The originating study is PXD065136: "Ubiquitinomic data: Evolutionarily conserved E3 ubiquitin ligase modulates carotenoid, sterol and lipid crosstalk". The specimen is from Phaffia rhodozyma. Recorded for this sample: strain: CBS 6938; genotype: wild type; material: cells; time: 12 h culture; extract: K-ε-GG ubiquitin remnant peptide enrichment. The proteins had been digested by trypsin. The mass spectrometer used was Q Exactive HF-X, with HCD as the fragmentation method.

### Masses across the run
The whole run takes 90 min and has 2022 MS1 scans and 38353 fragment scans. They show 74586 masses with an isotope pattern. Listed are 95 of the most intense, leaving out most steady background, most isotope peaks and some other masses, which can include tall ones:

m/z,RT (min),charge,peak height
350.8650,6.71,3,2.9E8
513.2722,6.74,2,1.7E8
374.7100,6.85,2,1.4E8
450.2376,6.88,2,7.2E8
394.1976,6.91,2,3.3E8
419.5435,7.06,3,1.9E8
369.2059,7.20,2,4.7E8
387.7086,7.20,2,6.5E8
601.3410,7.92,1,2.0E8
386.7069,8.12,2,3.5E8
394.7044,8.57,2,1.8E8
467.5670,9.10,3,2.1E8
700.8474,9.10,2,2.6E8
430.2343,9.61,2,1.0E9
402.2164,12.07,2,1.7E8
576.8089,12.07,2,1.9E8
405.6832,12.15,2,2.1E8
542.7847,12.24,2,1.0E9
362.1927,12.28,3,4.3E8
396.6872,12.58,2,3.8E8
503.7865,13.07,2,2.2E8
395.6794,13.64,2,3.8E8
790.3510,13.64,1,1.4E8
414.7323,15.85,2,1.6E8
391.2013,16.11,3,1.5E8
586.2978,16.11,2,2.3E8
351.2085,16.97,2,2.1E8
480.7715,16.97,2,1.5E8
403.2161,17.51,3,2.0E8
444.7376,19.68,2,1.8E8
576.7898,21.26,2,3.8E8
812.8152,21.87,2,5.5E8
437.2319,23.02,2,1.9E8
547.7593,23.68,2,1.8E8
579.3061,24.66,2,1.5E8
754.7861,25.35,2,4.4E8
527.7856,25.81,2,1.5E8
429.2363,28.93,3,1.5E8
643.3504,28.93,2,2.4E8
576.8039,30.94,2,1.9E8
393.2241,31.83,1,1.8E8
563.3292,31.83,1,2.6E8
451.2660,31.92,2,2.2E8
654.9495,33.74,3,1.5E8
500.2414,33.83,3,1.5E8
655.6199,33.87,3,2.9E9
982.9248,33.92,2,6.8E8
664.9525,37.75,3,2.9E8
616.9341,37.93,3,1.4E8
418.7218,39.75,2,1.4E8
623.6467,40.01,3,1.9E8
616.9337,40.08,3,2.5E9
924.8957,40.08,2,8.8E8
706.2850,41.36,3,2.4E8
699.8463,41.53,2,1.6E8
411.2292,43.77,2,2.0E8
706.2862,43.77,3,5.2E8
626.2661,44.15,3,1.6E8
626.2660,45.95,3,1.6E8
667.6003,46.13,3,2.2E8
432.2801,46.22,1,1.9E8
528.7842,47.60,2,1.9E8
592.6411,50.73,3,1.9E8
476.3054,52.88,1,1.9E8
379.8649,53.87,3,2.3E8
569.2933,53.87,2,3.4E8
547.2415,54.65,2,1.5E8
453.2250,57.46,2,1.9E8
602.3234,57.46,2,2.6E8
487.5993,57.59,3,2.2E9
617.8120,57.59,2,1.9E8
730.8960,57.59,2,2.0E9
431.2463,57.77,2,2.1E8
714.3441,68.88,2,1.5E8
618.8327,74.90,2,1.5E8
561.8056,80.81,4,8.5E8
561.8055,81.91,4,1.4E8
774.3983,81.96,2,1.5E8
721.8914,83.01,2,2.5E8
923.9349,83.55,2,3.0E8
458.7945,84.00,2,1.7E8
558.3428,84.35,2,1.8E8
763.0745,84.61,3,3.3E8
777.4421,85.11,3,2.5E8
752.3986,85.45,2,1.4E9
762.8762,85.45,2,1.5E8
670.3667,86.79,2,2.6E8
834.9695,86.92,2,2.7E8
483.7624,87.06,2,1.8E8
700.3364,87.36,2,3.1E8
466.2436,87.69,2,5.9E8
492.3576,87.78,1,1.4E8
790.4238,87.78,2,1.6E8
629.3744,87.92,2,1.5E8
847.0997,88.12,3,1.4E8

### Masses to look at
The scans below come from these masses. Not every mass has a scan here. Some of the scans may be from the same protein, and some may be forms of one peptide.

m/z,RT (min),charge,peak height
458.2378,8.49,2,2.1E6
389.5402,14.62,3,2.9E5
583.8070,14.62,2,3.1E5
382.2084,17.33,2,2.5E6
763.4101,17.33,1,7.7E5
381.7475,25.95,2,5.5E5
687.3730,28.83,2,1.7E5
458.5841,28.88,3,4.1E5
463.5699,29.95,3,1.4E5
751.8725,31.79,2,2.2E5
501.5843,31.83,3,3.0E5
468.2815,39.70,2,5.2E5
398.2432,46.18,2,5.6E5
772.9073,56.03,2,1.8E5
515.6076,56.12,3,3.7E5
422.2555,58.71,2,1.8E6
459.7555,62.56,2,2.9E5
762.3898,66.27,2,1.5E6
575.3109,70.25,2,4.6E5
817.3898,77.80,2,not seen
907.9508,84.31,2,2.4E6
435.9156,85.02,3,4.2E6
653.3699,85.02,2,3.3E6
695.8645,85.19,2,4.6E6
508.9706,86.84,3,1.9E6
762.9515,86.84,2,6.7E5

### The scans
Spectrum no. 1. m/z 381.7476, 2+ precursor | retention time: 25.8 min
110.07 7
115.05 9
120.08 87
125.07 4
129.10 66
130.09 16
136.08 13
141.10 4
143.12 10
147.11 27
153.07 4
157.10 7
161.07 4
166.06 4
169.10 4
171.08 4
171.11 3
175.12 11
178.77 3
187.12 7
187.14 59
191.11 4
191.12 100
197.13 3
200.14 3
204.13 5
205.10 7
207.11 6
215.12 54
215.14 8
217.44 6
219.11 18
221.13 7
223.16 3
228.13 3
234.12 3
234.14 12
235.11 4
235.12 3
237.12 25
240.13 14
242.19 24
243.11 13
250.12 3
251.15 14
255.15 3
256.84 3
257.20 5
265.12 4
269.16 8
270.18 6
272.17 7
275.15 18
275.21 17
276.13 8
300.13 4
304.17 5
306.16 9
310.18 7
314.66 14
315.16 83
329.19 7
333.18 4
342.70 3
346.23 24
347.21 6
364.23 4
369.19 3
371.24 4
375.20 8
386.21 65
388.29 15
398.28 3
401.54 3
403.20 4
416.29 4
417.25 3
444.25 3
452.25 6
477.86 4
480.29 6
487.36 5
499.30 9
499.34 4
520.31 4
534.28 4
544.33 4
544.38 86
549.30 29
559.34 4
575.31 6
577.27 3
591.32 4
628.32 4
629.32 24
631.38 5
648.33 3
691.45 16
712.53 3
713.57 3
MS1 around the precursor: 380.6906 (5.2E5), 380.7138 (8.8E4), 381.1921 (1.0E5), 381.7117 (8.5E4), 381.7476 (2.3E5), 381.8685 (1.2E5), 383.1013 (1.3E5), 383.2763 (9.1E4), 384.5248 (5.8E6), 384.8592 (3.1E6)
Likeliest peptide: AFGVLKK 99%
Ion assignments: 147.11: y1, 275.21: y2, 388.29: y3, 487.36: y4, 544.38: y5, 691.45: y6, 346.23: y6++, 219.11: b2, 276.13: b3, 375.20: b4, 129.10: y1-H2O, 130.09: y1-NH3, 257.20: y2-H2O, 191.12: a2, 347.21: a4, 270.18: int GVL, 304.17: int FGV, 398.28: int GVLK, 417.25: int FGVL, 120.08: immonium F

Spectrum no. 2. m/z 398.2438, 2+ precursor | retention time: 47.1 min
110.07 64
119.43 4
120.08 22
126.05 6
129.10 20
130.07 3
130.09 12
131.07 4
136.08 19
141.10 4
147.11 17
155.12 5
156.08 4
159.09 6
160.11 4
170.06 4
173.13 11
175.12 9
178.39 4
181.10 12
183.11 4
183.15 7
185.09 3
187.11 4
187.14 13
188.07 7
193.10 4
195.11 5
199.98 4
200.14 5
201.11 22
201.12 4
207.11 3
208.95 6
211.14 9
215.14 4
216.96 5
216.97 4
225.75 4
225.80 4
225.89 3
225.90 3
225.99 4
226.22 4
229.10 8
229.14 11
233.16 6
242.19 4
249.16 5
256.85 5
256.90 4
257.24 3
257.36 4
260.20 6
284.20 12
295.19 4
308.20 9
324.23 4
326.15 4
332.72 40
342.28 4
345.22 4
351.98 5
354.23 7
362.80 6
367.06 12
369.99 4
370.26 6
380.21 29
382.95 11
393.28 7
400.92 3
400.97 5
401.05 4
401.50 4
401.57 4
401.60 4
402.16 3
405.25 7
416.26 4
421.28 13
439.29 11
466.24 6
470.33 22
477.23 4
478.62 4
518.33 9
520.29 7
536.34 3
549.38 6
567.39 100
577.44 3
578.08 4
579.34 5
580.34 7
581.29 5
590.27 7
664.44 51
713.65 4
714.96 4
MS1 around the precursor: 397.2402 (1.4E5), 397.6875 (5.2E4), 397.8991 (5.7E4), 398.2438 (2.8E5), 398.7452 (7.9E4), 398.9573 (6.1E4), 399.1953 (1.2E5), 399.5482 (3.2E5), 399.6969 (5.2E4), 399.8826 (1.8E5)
Likeliest peptide: MPPPLIK 95%
Ion assignments: 147.11: y1, 260.20: y2, 470.33: y4, 567.39: y5, 284.20: y5++, 664.44: y6, 332.72: y6++, 229.10: b2, 326.15: b3, 129.10: y1-H2O, 130.09: y1-NH3, 242.19: y2-H2O, 201.11: a2, 308.20: int PPL, 324.23: int PLI, 405.25: int PPPL, 421.28: int PPLI, 518.33: int PPPLI

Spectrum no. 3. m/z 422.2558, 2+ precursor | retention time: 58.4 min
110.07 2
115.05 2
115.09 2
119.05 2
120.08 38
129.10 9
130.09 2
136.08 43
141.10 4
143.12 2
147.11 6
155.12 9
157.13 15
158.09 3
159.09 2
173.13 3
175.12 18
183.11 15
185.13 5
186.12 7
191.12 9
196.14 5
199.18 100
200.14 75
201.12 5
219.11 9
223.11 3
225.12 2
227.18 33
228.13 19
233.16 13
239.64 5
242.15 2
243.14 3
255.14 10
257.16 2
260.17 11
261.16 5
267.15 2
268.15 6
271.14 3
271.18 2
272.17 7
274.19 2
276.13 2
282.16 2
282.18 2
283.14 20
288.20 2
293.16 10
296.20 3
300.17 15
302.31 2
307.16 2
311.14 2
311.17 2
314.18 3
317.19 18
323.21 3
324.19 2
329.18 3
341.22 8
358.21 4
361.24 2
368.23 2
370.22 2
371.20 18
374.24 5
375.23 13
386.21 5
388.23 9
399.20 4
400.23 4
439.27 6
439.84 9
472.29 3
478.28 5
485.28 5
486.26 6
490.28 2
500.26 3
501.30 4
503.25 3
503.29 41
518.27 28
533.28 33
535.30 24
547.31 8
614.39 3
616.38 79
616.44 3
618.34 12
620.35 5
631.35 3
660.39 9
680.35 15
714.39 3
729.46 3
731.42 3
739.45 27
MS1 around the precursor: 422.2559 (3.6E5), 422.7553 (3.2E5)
Likeliest peptide: NLLQSIR 99%
Ion assignments: 175.12: y1, 288.20: y2, 375.23: y3, 503.29: y4, 616.38: y5, 729.46: y6, 228.13: b2, 341.22: b3, 158.09: y1-NH3, 271.18: y2-NH3, 358.21: y3-NH3, 485.28: y4-H2O, 486.26: y4-NH3, 243.14: y4-H2O++, 323.21: b3-H2O, 324.19: b3-NH3, 200.14: a2, 311.17: int LQS-H2O, 329.18: int LQS

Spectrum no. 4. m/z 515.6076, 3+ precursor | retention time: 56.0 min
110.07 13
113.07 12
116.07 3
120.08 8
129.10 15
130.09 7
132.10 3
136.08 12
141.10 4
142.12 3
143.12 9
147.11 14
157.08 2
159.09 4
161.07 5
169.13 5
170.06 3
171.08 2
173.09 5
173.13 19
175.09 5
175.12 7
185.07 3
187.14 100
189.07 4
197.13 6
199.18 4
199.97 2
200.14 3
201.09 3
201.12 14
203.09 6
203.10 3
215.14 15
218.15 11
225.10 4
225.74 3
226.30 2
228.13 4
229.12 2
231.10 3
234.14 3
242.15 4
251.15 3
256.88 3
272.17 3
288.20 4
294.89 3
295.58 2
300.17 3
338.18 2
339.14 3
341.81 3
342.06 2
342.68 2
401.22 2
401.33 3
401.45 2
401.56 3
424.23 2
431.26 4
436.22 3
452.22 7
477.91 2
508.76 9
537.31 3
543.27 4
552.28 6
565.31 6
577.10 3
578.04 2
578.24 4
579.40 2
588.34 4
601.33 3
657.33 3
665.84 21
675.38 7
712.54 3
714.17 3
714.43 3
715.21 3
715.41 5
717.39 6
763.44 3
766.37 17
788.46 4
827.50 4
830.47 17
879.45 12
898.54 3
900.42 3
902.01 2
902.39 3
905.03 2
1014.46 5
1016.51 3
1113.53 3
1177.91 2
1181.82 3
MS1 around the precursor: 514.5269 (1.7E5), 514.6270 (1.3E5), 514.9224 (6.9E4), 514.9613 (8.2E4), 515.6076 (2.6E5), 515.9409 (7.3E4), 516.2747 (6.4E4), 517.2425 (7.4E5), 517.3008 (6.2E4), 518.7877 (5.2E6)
Likeliest peptide: TILNSHLGYDNVAK 99%
Ion assignments: 147.11: y1, 218.15: y2, 431.26: y4, 766.37: y7, 879.45: y8, 1016.51: y9, 508.76: y9++, 552.28: y10++, 665.84: y12++, 215.14: b2, 129.10: y1-H2O, 130.09: y1-NH3, 200.14: y2-H2O, 201.12: y2-NH3, 543.27: y10-H2O++, 657.33: y12-NH3++, 197.13: b2-H2O, 187.14: a2, 225.10: int SH, 228.13: int LN, 251.15: int HL, 338.18: int SHL, 339.14: int NSH, 452.22: int LNSH, 110.07: immonium H, 136.08: immonium Y

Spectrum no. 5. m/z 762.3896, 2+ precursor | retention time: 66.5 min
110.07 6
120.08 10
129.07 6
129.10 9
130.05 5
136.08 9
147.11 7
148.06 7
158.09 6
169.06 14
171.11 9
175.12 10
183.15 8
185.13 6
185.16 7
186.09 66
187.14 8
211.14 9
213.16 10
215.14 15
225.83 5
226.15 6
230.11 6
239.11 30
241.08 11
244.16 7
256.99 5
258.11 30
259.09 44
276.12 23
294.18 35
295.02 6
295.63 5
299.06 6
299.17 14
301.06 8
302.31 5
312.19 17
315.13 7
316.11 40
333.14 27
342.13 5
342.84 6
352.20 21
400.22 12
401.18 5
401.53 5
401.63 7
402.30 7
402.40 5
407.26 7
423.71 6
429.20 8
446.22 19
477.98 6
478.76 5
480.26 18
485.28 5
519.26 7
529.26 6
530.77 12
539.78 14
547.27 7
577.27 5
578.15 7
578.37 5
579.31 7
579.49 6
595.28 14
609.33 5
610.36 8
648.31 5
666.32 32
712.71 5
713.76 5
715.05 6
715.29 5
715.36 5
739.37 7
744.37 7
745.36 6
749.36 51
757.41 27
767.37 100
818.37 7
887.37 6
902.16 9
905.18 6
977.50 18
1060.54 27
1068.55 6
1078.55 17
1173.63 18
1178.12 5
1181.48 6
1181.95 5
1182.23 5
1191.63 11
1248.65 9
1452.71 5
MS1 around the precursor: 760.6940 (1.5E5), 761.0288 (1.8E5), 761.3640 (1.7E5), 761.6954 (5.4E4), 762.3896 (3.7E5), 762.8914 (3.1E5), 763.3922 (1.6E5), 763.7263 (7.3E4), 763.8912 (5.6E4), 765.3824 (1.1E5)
Likeliest peptide: THLQDATPLTLGQE 99%
Ion assignments: 148.06: y1, 276.12: y2, 333.14: y3, 446.22: y4, 547.27: y5, 757.41: y7, 239.11: b2, 352.20: b3, 480.26: b4, 595.28: b5, 666.32: b6, 767.37: b7, 977.50: b9, 1078.55: b10, 539.78: b10++, 1191.63: b11, 1248.65: b12, 130.05: y1-H2O, 258.11: y2-H2O, 259.09: y2-NH3, 315.13: y3-H2O, 316.11: y3-NH3, 429.20: y4-NH3, 529.26: y5-H2O, 577.27: b5-H2O, 648.31: b6-H2O, 749.36: b7-H2O, 423.71: b8-H2O++, 1060.54: b10-H2O, 530.77: b10-H2O++, 1173.63: b11-H2O, 739.37: a7, 158.09: int GQ-CO, 171.11: int LG, 183.15: int PL-CO, 186.09: int GQ, 187.14: int LT-CO, 211.14: int PL, 215.14: int LT, 294.18: int TPL-H2O, 299.17: int LGQ, 312.19: int TPL, 400.22: int TLGQ, 610.36: int PLTLGQ, 110.07: immonium H

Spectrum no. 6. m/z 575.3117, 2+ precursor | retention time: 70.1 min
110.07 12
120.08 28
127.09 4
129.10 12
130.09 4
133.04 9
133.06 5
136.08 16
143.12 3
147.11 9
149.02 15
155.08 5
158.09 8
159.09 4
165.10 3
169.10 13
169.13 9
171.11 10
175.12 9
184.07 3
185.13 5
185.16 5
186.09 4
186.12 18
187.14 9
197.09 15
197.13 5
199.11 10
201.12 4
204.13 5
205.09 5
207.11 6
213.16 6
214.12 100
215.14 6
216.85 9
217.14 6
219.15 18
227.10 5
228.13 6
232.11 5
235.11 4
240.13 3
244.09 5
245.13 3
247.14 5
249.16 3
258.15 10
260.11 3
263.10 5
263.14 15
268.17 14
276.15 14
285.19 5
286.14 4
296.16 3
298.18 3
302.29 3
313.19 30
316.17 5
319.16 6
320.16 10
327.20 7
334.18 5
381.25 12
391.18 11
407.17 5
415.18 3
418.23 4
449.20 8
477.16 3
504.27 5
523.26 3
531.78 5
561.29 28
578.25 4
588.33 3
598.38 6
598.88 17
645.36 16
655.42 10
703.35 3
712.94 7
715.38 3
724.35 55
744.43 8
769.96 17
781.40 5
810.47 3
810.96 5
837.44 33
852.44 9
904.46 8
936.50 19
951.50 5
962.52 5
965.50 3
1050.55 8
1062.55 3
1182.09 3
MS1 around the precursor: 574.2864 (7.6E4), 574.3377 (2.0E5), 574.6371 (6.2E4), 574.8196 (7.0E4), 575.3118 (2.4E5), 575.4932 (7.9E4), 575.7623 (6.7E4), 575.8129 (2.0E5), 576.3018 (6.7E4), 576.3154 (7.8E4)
Likeliest peptide: VNVLYGLDEK 99%
Ion assignments: 147.11: y1, 276.15: y2, 391.18: y3, 504.27: y4, 561.29: y5, 724.35: y6, 837.44: y7, 936.50: y8, 1050.55: y9, 214.12: b2, 313.19: b3, 129.10: y1-H2O, 130.09: y1-NH3, 258.15: y2-H2O, 197.09: b2-NH3, 296.16: b3-NH3, 186.12: a2, 285.19: a3, 143.12: int GL-CO, 171.11: int GL, 185.16: int VL-CO, 213.16: int VL, 286.14: int GLD, 327.20: int NVL, 334.18: int LYG, 415.18: int GLDE, 449.20: int YGLD, 136.08: immonium Y

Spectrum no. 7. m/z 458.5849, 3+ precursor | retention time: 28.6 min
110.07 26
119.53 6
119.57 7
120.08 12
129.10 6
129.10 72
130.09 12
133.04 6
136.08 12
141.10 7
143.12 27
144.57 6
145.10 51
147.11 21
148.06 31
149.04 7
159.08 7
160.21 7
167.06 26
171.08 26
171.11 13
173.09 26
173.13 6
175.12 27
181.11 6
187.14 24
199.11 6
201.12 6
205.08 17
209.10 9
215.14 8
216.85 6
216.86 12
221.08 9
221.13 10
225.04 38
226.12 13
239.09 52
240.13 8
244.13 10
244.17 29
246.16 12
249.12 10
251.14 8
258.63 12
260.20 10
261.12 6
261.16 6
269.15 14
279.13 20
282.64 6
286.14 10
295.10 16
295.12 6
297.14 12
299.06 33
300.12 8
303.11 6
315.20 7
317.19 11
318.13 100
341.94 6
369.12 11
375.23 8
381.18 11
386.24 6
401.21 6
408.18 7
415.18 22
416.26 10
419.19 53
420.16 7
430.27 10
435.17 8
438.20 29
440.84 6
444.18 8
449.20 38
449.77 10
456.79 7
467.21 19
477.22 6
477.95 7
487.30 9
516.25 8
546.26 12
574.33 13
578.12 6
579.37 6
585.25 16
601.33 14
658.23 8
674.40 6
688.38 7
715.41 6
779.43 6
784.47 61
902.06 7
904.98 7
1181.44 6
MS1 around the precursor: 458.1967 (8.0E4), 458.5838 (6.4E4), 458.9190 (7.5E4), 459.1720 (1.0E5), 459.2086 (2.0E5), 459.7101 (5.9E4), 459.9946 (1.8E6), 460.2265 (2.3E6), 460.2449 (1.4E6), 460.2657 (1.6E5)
Likeliest peptide: TASSDKPLSAVAAR 99%
Ion assignments: 175.12: y1, 246.16: y2, 317.19: y3, 416.26: y4, 487.30: y5, 574.33: y6, 784.47: y8, 456.79: y9++, 601.33: y12++, 173.09: b2, 145.10: a2

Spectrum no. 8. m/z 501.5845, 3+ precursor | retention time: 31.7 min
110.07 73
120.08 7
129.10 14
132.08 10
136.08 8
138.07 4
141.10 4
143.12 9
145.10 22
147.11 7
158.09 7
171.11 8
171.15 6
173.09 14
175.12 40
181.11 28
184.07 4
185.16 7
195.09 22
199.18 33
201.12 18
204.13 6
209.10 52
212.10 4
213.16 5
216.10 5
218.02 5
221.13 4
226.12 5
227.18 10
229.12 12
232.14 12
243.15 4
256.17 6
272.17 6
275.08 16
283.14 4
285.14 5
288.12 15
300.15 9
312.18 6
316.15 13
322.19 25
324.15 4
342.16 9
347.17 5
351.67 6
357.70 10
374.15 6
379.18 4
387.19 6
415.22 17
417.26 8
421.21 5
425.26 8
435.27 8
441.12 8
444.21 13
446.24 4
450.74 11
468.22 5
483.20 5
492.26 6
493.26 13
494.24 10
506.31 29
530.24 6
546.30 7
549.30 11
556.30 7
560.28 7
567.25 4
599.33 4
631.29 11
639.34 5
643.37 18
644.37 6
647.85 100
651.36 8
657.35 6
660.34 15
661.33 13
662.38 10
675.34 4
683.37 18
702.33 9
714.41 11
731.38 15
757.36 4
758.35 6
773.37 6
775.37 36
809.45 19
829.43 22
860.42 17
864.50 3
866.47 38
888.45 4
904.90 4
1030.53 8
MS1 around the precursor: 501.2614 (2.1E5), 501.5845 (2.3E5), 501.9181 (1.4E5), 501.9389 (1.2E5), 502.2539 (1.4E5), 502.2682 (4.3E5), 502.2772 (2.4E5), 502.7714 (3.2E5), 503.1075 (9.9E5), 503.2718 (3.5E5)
Likeliest peptide: NC(cam)VVGIEANEK(gg)R 90%
Ion assignments: 175.12: y1, 417.26: y2, 546.30: y3, 660.34: y4, 731.38: y5, 860.42: y6, 1030.53: y8, 275.08: b2, 374.15: b3, 530.24: b5, 158.09: y1-NH3
Further peaks fit a co-eluting peptide: LLNTNVDGR, charge 2, m/z 501.27; its peaks: 227.18: b2, 232.14: y2, 347.17: y3, 446.24: y4, 560.28: y5, 661.33: y6, 775.37: y7, 888.45: y8

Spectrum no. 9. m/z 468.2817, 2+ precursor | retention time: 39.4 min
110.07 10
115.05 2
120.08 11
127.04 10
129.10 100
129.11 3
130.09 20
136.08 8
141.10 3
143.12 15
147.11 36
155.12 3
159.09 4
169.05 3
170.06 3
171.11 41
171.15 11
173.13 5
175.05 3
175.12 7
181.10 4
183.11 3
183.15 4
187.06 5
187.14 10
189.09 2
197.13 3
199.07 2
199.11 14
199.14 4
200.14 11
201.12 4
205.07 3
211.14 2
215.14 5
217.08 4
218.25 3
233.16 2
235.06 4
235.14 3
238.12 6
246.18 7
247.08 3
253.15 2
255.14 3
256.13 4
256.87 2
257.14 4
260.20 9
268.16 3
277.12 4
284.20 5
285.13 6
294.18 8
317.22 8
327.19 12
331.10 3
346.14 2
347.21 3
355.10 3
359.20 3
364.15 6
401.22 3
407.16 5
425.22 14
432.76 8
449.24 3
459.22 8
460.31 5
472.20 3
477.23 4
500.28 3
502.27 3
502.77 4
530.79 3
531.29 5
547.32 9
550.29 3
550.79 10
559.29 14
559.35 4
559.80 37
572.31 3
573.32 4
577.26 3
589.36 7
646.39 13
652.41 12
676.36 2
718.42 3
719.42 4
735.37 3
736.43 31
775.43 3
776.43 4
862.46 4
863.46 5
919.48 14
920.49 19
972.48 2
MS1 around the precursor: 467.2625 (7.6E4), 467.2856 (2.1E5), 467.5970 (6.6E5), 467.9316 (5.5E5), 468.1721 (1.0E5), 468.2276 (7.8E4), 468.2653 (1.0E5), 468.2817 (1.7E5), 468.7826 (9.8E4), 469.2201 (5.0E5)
Likeliest peptide: AKFESIIK 85%
Ion assignments: 147.11: y1, 260.20: y2, 460.31: y4, 589.36: y5, 432.76: y7++, 200.14: b2, 347.21: b3, 676.36: b6, 129.10: y1-H2O, 130.09: y1-NH3, 718.42: y6-H2O, 183.11: b2-NH3, 459.22: b4-NH3, 346.14: int FES-H2O, 364.15: int FES, 477.23: int FESI, 120.08: immonium F

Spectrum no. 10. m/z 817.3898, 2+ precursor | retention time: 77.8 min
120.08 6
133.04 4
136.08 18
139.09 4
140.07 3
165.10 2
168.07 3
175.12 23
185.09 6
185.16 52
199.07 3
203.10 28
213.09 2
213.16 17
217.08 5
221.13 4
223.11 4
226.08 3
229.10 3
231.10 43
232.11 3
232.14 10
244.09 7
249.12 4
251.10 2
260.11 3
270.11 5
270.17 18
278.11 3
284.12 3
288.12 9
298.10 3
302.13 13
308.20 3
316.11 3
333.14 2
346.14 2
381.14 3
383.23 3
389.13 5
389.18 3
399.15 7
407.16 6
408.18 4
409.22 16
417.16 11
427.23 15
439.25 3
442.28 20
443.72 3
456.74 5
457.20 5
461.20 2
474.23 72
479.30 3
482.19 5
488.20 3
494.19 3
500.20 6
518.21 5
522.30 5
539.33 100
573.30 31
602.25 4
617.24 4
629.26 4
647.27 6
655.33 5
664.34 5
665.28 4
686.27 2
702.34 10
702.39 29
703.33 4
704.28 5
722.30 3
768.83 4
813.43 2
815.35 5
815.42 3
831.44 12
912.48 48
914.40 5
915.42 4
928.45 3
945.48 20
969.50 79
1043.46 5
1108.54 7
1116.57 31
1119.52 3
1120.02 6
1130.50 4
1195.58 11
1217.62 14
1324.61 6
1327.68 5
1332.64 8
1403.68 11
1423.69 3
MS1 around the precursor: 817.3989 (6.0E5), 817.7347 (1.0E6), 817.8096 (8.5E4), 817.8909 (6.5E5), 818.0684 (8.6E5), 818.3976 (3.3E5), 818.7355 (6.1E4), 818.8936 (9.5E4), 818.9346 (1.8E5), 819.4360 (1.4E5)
Likeliest peptide: TEADTFGPLEVPSDR 99%
Ion assignments: 175.12: y1, 474.23: y4, 573.30: y5, 702.34: y6, 815.42: y7, 912.48: y8, 456.74: y8++, 969.50: y9, 1116.57: y10, 1217.62: y11, 1332.64: y12, 1403.68: y13, 231.10: b2, 302.13: b3, 417.16: b4, 518.21: b5, 665.28: b6, 722.30: b7, 457.20: y4-NH3, 213.09: b2-H2O, 284.12: b3-H2O, 399.15: b4-H2O, 500.20: b5-H2O, 647.27: b6-H2O, 704.28: b7-H2O, 1043.46: b10-H2O, 203.10: a2, 185.09: int PS, 199.07: int DT-H2O, 217.08: int DT, 221.13: int TF-CO, 249.12: int TF, 270.11: int ADT-H2O, 288.12: int ADT, 298.10: int EAD-H2O, 316.11: int EAD, 439.25: int PLEV, 120.08: immonium F

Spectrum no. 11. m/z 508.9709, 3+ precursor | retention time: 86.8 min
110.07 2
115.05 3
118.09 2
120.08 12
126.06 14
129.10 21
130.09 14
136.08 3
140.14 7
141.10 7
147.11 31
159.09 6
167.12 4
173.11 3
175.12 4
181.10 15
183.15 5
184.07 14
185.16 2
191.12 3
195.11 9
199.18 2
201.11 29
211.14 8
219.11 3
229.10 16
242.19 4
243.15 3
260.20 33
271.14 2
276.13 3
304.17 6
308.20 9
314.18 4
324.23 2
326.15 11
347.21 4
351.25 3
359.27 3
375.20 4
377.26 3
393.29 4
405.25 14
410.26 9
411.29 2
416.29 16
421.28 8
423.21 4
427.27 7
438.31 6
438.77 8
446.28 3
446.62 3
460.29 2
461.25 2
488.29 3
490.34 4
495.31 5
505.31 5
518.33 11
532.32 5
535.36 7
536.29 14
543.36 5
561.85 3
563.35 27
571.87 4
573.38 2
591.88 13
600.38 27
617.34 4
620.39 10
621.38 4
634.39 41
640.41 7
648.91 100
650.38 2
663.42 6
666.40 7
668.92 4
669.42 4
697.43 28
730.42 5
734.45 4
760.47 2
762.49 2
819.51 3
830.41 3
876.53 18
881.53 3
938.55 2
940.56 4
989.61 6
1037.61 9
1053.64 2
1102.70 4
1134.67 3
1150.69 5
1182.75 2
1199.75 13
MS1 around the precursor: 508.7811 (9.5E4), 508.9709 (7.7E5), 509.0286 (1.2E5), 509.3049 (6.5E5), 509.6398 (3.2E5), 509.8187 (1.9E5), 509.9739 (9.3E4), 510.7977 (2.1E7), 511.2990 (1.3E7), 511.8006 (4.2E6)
Against scan 2, the neutral mass is about 729.42 Da heavier. Recurring here: that scan's b2, b3, y1 and y2. Shifted by that mass, divided by the ion's charge: scan 2's y4 to 1199.75 (y10 here), y5++ to 648.91 (y11++ here), y6++ to 697.43 (y12++ here).
Likeliest peptide: MPPPLIK(gg)AFGVLK 99%
Ion assignments: 147.11: y1, 260.20: y2, 359.27: y3, 416.29: y4, 563.35: y5, 634.39: y6, 876.53: y7, 438.77: y7++, 989.61: y8, 495.31: y8++, 1102.70: y9, 1199.75: y10, 600.38: y10++, 648.91: y11++, 697.43: y12++, 229.10: b2, 326.15: b3, 423.21: b4, 536.29: b5, 129.10: y1-H2O, 130.09: y1-NH3, 242.19: y2-H2O, 201.11: a2, 167.12: int PP-CO, 183.15: int PL-CO, 191.12: int AF-CO, 195.11: int PP, 211.14: int PL, 219.11: int AF, 276.13: int AFG, 304.17: int FGV, 308.20: int PPL, 314.18: int K(gg)A, 324.23: int PLI, 375.20: int AFGV, 405.25: int PPPL, 421.28: int PPLI, 461.25: int K(gg)AF, 518.33: int PPPLI, 663.42: int PPLIK(gg), 734.45: int PPLIK(gg)A, 760.47: int PPPLIK(gg), 120.08: immonium F

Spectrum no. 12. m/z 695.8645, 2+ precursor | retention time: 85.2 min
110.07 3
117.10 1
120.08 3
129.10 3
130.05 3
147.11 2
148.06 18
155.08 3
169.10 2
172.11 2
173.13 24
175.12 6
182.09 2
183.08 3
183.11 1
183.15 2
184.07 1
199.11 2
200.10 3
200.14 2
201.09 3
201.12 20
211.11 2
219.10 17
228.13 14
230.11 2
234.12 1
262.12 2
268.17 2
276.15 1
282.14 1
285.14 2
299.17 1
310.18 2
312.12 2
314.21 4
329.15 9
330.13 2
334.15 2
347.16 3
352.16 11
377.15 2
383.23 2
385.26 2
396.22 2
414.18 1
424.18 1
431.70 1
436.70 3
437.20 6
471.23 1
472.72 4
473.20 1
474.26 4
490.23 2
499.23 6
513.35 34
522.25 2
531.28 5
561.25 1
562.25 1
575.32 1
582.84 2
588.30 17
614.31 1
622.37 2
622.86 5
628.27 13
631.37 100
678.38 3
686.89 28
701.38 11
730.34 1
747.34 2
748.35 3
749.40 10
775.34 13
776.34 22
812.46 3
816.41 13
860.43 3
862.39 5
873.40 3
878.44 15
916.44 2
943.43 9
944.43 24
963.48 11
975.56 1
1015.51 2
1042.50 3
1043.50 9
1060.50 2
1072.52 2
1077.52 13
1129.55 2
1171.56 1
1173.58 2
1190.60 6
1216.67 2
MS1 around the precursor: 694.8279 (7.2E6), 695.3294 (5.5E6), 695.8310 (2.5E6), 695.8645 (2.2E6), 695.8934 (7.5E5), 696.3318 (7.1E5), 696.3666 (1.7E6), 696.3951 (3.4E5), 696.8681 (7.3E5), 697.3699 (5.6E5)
Likeliest peptide: SLLNFDIGGPTEK 99%
Ion assignments: 147.11: y1, 276.15: y2, 474.26: y4, 531.28: y5, 588.30: y6, 701.38: y7, 816.41: y8, 963.48: y9, 1077.52: y10, 1190.60: y11, 201.12: b2, 314.21: b3, 575.32: b5, 129.10: y1-H2O, 1060.50: y10-NH3, 1173.58: y11-NH3, 183.11: b2-H2O, 173.13: a2, 228.13: int IGG, 377.15: int NFD, 490.23: int LNFD, 120.08: immonium F
Further peaks fit a co-eluting peptide: DVHFEFPAVQAE, charge 2, m/z 694.83; its peaks: 148.06: y1, 219.10: y2, 347.16: y3, 352.16: b3, 499.23: b4, 628.27: b5, 775.34: b6, 943.43: b8, 1042.50: b9

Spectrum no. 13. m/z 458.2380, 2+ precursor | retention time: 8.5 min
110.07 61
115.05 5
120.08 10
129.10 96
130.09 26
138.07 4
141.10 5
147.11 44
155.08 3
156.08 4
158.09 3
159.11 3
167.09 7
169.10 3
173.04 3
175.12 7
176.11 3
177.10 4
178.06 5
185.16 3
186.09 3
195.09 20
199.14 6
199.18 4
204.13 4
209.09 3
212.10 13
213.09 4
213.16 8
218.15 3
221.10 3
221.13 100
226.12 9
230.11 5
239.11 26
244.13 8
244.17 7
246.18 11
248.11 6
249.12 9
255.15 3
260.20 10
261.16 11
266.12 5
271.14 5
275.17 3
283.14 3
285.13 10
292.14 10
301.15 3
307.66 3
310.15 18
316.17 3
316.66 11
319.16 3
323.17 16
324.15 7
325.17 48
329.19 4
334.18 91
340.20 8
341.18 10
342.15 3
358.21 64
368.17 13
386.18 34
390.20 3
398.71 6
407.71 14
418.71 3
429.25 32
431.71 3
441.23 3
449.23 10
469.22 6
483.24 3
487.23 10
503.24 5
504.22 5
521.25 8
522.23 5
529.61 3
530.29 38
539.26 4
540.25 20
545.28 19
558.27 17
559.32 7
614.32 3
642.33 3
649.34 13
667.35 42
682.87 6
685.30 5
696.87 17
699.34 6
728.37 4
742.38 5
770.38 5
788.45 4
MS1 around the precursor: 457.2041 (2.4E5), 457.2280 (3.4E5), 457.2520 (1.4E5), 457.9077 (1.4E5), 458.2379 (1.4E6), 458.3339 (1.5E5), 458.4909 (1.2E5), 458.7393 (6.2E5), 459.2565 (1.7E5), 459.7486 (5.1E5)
Likeliest peptide: TFHTAPNK 99%
Ion assignments: 147.11: y1, 261.16: y2, 358.21: y3, 429.25: y4, 530.29: y5, 667.35: y6, 334.18: y6++, 407.71: y7++, 249.12: b2, 386.18: b3, 487.23: b4, 558.27: b5, 129.10: y1-H2O, 130.09: y1-NH3, 244.13: y2-NH3, 340.20: y3-H2O, 341.18: y3-NH3, 649.34: y6-H2O, 325.17: y6-H2O++, 398.71: y7-H2O++, 368.17: b3-H2O, 469.22: b4-H2O, 540.25: b5-H2O, 319.16: b6-H2O++, 221.13: a2, 449.23: precursor-H2O++, 141.10: int AP-CO, 169.10: int AP, 212.10: int PN, 221.10: int HT-H2O, 239.11: int HT, 283.14: int APN, 285.13: int FH, 292.14: int HTA-H2O, 310.15: int HTA, 110.07: immonium H, 120.08: immonium F

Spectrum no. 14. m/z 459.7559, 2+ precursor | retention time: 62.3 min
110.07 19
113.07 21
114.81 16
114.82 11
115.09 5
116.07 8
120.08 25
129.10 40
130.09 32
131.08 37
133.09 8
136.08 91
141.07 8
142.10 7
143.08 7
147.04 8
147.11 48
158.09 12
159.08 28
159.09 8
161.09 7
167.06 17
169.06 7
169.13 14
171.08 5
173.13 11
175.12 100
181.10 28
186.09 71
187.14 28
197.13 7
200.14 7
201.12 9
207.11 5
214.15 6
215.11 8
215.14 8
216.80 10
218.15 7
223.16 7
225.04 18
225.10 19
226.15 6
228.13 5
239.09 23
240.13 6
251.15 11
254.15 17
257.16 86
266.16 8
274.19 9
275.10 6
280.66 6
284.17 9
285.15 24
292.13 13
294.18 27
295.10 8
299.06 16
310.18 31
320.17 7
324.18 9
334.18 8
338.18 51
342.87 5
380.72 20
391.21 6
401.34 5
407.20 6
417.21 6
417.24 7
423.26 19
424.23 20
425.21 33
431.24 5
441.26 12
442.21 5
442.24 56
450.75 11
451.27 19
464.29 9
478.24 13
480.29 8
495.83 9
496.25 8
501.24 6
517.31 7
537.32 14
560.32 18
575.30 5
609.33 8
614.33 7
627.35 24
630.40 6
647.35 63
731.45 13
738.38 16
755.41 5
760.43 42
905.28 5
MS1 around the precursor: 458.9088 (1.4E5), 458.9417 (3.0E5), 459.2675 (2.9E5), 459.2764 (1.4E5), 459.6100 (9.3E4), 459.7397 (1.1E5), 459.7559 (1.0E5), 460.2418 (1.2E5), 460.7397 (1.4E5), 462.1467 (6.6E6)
Likeliest peptide: KPQPSAYK 30%
Ion assignments: 147.11: y1, 310.18: y2, 226.15: b2, 451.27: b4, 609.33: b6, 129.10: y1-H2O, 130.09: y1-NH3, 450.75: precursor-H2O++, 136.08: immonium Y

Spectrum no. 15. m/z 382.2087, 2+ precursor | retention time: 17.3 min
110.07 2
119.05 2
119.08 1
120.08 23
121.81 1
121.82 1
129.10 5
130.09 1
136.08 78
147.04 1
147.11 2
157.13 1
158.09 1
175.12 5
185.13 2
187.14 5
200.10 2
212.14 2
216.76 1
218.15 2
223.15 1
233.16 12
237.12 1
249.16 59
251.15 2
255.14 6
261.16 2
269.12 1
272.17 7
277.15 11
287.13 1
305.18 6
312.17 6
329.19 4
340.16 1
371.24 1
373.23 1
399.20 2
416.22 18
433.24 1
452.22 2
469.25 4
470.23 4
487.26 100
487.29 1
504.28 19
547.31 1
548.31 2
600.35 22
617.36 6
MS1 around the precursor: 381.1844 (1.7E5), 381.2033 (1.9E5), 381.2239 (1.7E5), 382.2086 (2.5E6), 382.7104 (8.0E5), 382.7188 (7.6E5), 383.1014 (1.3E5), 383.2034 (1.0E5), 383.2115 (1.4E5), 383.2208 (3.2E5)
Likeliest peptide: YLASGPR 99%
Ion assignments: 175.12: y1, 272.17: y2, 329.19: y3, 416.22: y4, 487.26: y5, 600.35: y6, 277.15: b2, 158.09: y1-NH3, 255.14: y2-NH3, 312.17: y3-NH3, 399.20: y4-NH3, 200.10: y4-NH3++, 469.25: y5-H2O, 470.23: y5-NH3, 249.16: a2, 157.13: int LA-CO, 185.13: int LA, 136.08: immonium Y

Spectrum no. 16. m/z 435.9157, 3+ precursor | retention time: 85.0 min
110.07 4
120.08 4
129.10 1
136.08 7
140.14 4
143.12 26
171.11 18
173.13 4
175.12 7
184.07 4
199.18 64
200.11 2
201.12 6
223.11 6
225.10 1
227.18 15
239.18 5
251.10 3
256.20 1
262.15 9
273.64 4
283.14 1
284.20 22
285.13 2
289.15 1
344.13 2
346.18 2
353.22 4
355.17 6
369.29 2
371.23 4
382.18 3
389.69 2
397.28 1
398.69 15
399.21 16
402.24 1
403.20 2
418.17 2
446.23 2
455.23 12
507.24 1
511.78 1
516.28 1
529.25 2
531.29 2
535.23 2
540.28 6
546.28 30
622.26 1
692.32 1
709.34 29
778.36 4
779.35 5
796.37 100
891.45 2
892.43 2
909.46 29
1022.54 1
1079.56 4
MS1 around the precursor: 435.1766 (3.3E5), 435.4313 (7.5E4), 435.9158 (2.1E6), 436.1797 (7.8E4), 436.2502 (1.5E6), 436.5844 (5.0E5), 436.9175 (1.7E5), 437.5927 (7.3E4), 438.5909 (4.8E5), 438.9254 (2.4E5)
Likeliest peptide: ILGLISYFHSR 99%
Ion assignments: 175.12: y1, 262.15: y2, 399.21: y3, 200.11: y3++, 546.28: y4, 273.64: y4++, 709.34: y5, 355.17: y5++, 796.37: y6, 398.69: y6++, 909.46: y7, 455.23: y7++, 1022.54: y8, 511.78: y8++, 1079.56: y9, 540.28: y9++, 227.18: b2, 284.20: b3, 397.28: b4, 382.18: y3-NH3, 529.25: y4-NH3, 692.32: y5-NH3, 778.36: y6-H2O, 779.35: y6-NH3, 389.69: y6-H2O++, 891.45: y7-H2O, 892.43: y7-NH3, 446.23: y7-H2O++, 199.18: a2, 256.20: a3, 369.29: a4, 143.12: int LG-CO, 171.11: int LG, 173.13: int IS-CO, 201.12: int IS, 223.11: int SY-CO, 225.10: int HS, 251.10: int SY, 285.13: int FH, 371.23: int GLIS, 535.23: int SYFH, 110.07: immonium H, 120.08: immonium F, 136.08: immonium Y

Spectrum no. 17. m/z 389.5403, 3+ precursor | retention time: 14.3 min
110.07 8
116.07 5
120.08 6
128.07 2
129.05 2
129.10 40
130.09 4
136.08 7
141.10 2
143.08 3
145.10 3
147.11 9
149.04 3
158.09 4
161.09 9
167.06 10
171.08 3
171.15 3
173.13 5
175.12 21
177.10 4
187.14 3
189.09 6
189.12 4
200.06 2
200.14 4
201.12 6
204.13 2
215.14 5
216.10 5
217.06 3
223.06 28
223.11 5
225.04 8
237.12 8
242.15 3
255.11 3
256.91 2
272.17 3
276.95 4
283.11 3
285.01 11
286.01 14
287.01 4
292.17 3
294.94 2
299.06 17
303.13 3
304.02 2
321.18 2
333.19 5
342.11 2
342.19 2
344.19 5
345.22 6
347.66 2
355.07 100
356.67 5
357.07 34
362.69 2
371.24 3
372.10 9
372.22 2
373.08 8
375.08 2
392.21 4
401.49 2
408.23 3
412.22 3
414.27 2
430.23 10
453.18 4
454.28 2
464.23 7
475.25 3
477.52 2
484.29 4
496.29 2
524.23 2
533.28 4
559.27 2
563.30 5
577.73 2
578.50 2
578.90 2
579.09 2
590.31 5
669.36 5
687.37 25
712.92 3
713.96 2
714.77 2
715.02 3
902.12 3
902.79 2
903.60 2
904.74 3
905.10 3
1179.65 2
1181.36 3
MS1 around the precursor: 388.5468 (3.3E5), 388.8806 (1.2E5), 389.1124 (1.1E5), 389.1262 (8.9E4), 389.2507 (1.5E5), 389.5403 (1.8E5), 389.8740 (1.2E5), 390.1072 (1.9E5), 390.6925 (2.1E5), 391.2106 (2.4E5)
Likeliest peptide: TSYKPPTASSK 90%
Ion assignments: 147.11: y1, 321.18: y3, 161.09: y3++, 392.21: y4, 590.31: y6, 687.37: y7, 344.19: y7++, 408.23: y8++, 533.28: y10++, 189.09: b2, 129.10: y1-H2O, 130.09: y1-NH3, 475.25: y5-H2O, 669.36: y7-H2O, 171.08: b2-H2O, 136.08: immonium Y

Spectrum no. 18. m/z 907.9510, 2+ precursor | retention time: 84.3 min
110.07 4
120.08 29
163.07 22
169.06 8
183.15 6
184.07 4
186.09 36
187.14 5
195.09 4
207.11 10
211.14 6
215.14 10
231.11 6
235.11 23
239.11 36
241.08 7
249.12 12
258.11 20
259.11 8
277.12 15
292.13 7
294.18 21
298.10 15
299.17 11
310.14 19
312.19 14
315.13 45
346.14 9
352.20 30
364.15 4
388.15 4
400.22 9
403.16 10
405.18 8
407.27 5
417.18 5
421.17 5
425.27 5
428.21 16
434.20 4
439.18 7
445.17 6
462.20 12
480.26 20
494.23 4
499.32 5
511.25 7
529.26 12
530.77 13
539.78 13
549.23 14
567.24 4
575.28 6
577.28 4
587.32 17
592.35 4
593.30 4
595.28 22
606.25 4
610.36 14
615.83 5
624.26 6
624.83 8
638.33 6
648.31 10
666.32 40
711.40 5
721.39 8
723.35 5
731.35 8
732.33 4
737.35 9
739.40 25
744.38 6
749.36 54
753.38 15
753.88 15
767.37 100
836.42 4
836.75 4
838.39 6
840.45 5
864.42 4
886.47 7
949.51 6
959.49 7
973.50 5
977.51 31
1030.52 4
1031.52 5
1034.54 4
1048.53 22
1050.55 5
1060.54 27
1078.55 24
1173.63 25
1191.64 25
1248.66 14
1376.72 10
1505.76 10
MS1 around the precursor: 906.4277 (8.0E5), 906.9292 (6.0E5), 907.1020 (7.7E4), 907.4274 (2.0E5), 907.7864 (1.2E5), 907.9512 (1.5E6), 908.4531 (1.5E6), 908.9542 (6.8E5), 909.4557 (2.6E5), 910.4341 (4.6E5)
Relative to scan 5, the neutral mass is about 291.12 Da heavier. The peaks in common include that scan's b5, b6, b7, b9, b10, b10++, b11 and b12. Shifted by that mass: scan 5's y1 to 439.18 (y4 here), y2 to 567.24 (y5 here), y3 to 624.26 (y6 here), y4 to 737.35 (y7 here), y5 to 838.39 (y8 here).
Likeliest peptide: THLQDATPLTLGQEFSG 99%
Ion assignments: 163.07: y2, 310.14: y3, 439.18: y4, 567.24: y5, 624.26: y6, 737.35: y7, 838.39: y8, 1048.53: y10, 239.11: b2, 352.20: b3, 480.26: b4, 595.28: b5, 666.32: b6, 767.37: b7, 864.42: b8, 977.51: b9, 1078.55: b10, 539.78: b10++, 1191.64: b11, 1248.66: b12, 624.83: b12++, 1376.72: b13, 1505.76: b14, 753.38: b14++, 292.13: y3-H2O, 421.17: y4-H2O, 549.23: y5-H2O, 606.25: y6-H2O, 1030.52: y10-H2O, 577.28: b5-H2O, 648.31: b6-H2O, 749.36: b7-H2O, 959.49: b9-H2O, 1060.54: b10-H2O, 530.77: b10-H2O++, 1173.63: b11-H2O, 587.32: b11-H2O++, 615.83: b12-H2O++, 744.38: b14-H2O++, 638.33: a6, 836.42: a8, 949.51: a9, 183.15: int PL-CO, 186.09: int GQ, 187.14: int LT-CO, 207.11: int FS-CO, 211.14: int PL, 215.14: int LT, 235.11: int FS, 249.12: int EF-CO, 258.11: int QE, 259.11: int EF-H2O, 277.12: int EF, 294.18: int TPL-H2O, 299.17: int LGQ, 312.19: int TPL, 315.13: int QDA, 346.14: int EFS-H2O, 364.15: int EFS, 400.22: int TLGQ, 405.18: int QEF, 425.27: int PLTL, 428.21: int LQDA, 462.20: int GQEF, 610.36: int PLTLGQ, 110.07: immonium H, 120.08: immonium F, 753.88: b14++ M+1, 1031.52: y10-H2O M+1

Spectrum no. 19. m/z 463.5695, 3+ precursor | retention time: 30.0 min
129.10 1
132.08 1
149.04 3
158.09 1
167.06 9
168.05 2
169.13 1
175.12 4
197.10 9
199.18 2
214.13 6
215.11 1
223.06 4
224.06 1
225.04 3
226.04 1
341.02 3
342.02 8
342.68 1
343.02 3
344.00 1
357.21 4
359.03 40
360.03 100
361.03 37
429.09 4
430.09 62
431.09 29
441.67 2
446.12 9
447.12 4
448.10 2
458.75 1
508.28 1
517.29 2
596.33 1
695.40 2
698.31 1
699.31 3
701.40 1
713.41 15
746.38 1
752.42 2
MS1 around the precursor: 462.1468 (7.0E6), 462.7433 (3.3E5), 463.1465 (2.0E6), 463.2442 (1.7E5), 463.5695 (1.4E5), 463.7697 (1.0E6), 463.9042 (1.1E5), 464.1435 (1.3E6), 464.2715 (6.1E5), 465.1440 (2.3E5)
Likeliest peptide: NC(cam)VVGIEANEKR 90%
Ion assignments: 175.12: y1, 746.38: y6, 458.75: y8++, 508.28: y9++, 158.09: y1-NH3
Further peaks fit a co-eluting peptide: GRPVWVGR, charge 2, m/z 463.77; its peaks: 214.13: b2, 517.29: y4, 596.33: b5, 695.40: b6, 713.41: y6, 752.42: b7

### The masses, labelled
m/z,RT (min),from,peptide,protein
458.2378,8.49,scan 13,TFHTAPNK,fumarate hydratase (A0A0F7SL77)
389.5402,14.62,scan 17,TSYKPPTASSK,Polynucleotide 5'-hydroxyl-kinase GRC3 (A0A0F7SU13)
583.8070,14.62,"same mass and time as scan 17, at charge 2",TSYKPPTASSK,Polynucleotide 5'-hydroxyl-kinase GRC3 (A0A0F7SU13)
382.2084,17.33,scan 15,YLASGPR,fumarate hydratase (A0A0F7SL77)
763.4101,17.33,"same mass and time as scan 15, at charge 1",YLASGPR,fumarate hydratase (A0A0F7SL77)
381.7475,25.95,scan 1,AFGVLKK,fumarate hydratase (A0A0F7SL77)
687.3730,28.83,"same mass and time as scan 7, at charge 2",TASSDKPLSAVAAR,Polynucleotide 5'-hydroxyl-kinase GRC3 (A0A0F7SU13)
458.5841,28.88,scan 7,TASSDKPLSAVAAR,Polynucleotide 5'-hydroxyl-kinase GRC3 (A0A0F7SU13)
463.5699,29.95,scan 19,NC(cam)VVGIEANEKR,fumarate hydratase (A0A0F7SL77)
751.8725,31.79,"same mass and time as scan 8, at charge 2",NC(cam)VVGIEANEK(gg)R,fumarate hydratase (A0A0F7SL77)
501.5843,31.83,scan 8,NC(cam)VVGIEANEK(gg)R,fumarate hydratase (A0A0F7SL77)
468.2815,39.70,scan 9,AKFESIIK,fumarate hydratase (A0A0F7SL77)
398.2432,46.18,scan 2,MPPPLIK,fumarate hydratase (A0A0F7SL77)
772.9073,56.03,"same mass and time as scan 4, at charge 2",TILNSHLGYDNVAK,fumarate hydratase (A0A0F7SL77)
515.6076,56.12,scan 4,TILNSHLGYDNVAK,fumarate hydratase (A0A0F7SL77)
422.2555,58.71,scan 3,NLLQSIR,fumarate hydratase (A0A0F7SL77)
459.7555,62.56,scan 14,KPQPSAYK (only a guess),"Polynucleotide 5'-hydroxyl-kinase GRC3 (A0A0F7SU13), if the peptide is right"
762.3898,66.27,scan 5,THLQDATPLTLGQE,fumarate hydratase (A0A0F7SL77)
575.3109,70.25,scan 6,VNVLYGLDEK,fumarate hydratase (A0A0F7SL77)
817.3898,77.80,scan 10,TEADTFGPLEVPSDR,fumarate hydratase (A0A0F7SL77)
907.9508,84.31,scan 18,THLQDATPLTLGQEFSG,fumarate hydratase (A0A0F7SL77)
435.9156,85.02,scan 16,ILGLISYFHSR,Polynucleotide 5'-hydroxyl-kinase GRC3 (A0A0F7SU13)
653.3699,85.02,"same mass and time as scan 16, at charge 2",ILGLISYFHSR,Polynucleotide 5'-hydroxyl-kinase GRC3 (A0A0F7SU13)
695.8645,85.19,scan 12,SLLNFDIGGPTEK,fumarate hydratase (A0A0F7SL77)
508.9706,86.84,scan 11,MPPPLIK(gg)AFGVLK,fumarate hydratase (A0A0F7SL77)
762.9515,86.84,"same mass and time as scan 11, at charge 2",MPPPLIK(gg)AFGVLK,fumarate hydratase (A0A0F7SL77)

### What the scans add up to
- Scans 1, 2, 3, 4, 5, 6, 8, 9, 10, 11, 12, 13, 15, 18 and 19: 14 peptides of fumarate hydratase (A0A0F7SL77, Phaffia rhodozyma). These scans cover residues 43-57, 66-92, 97-106, 214-221, 225-241, 295-302, 335-341, 406-412, 424-435 and 448-461 of its 503 residues.
- Scans 7, 16 and 17: 3 peptides of Polynucleotide 5'-hydroxyl-kinase GRC3 (A0A0F7SU13, Phaffia rhodozyma). These scans cover residues 89-102, 129-139 and 827-837 of its 1054 residues. Scan 14 may belong here too.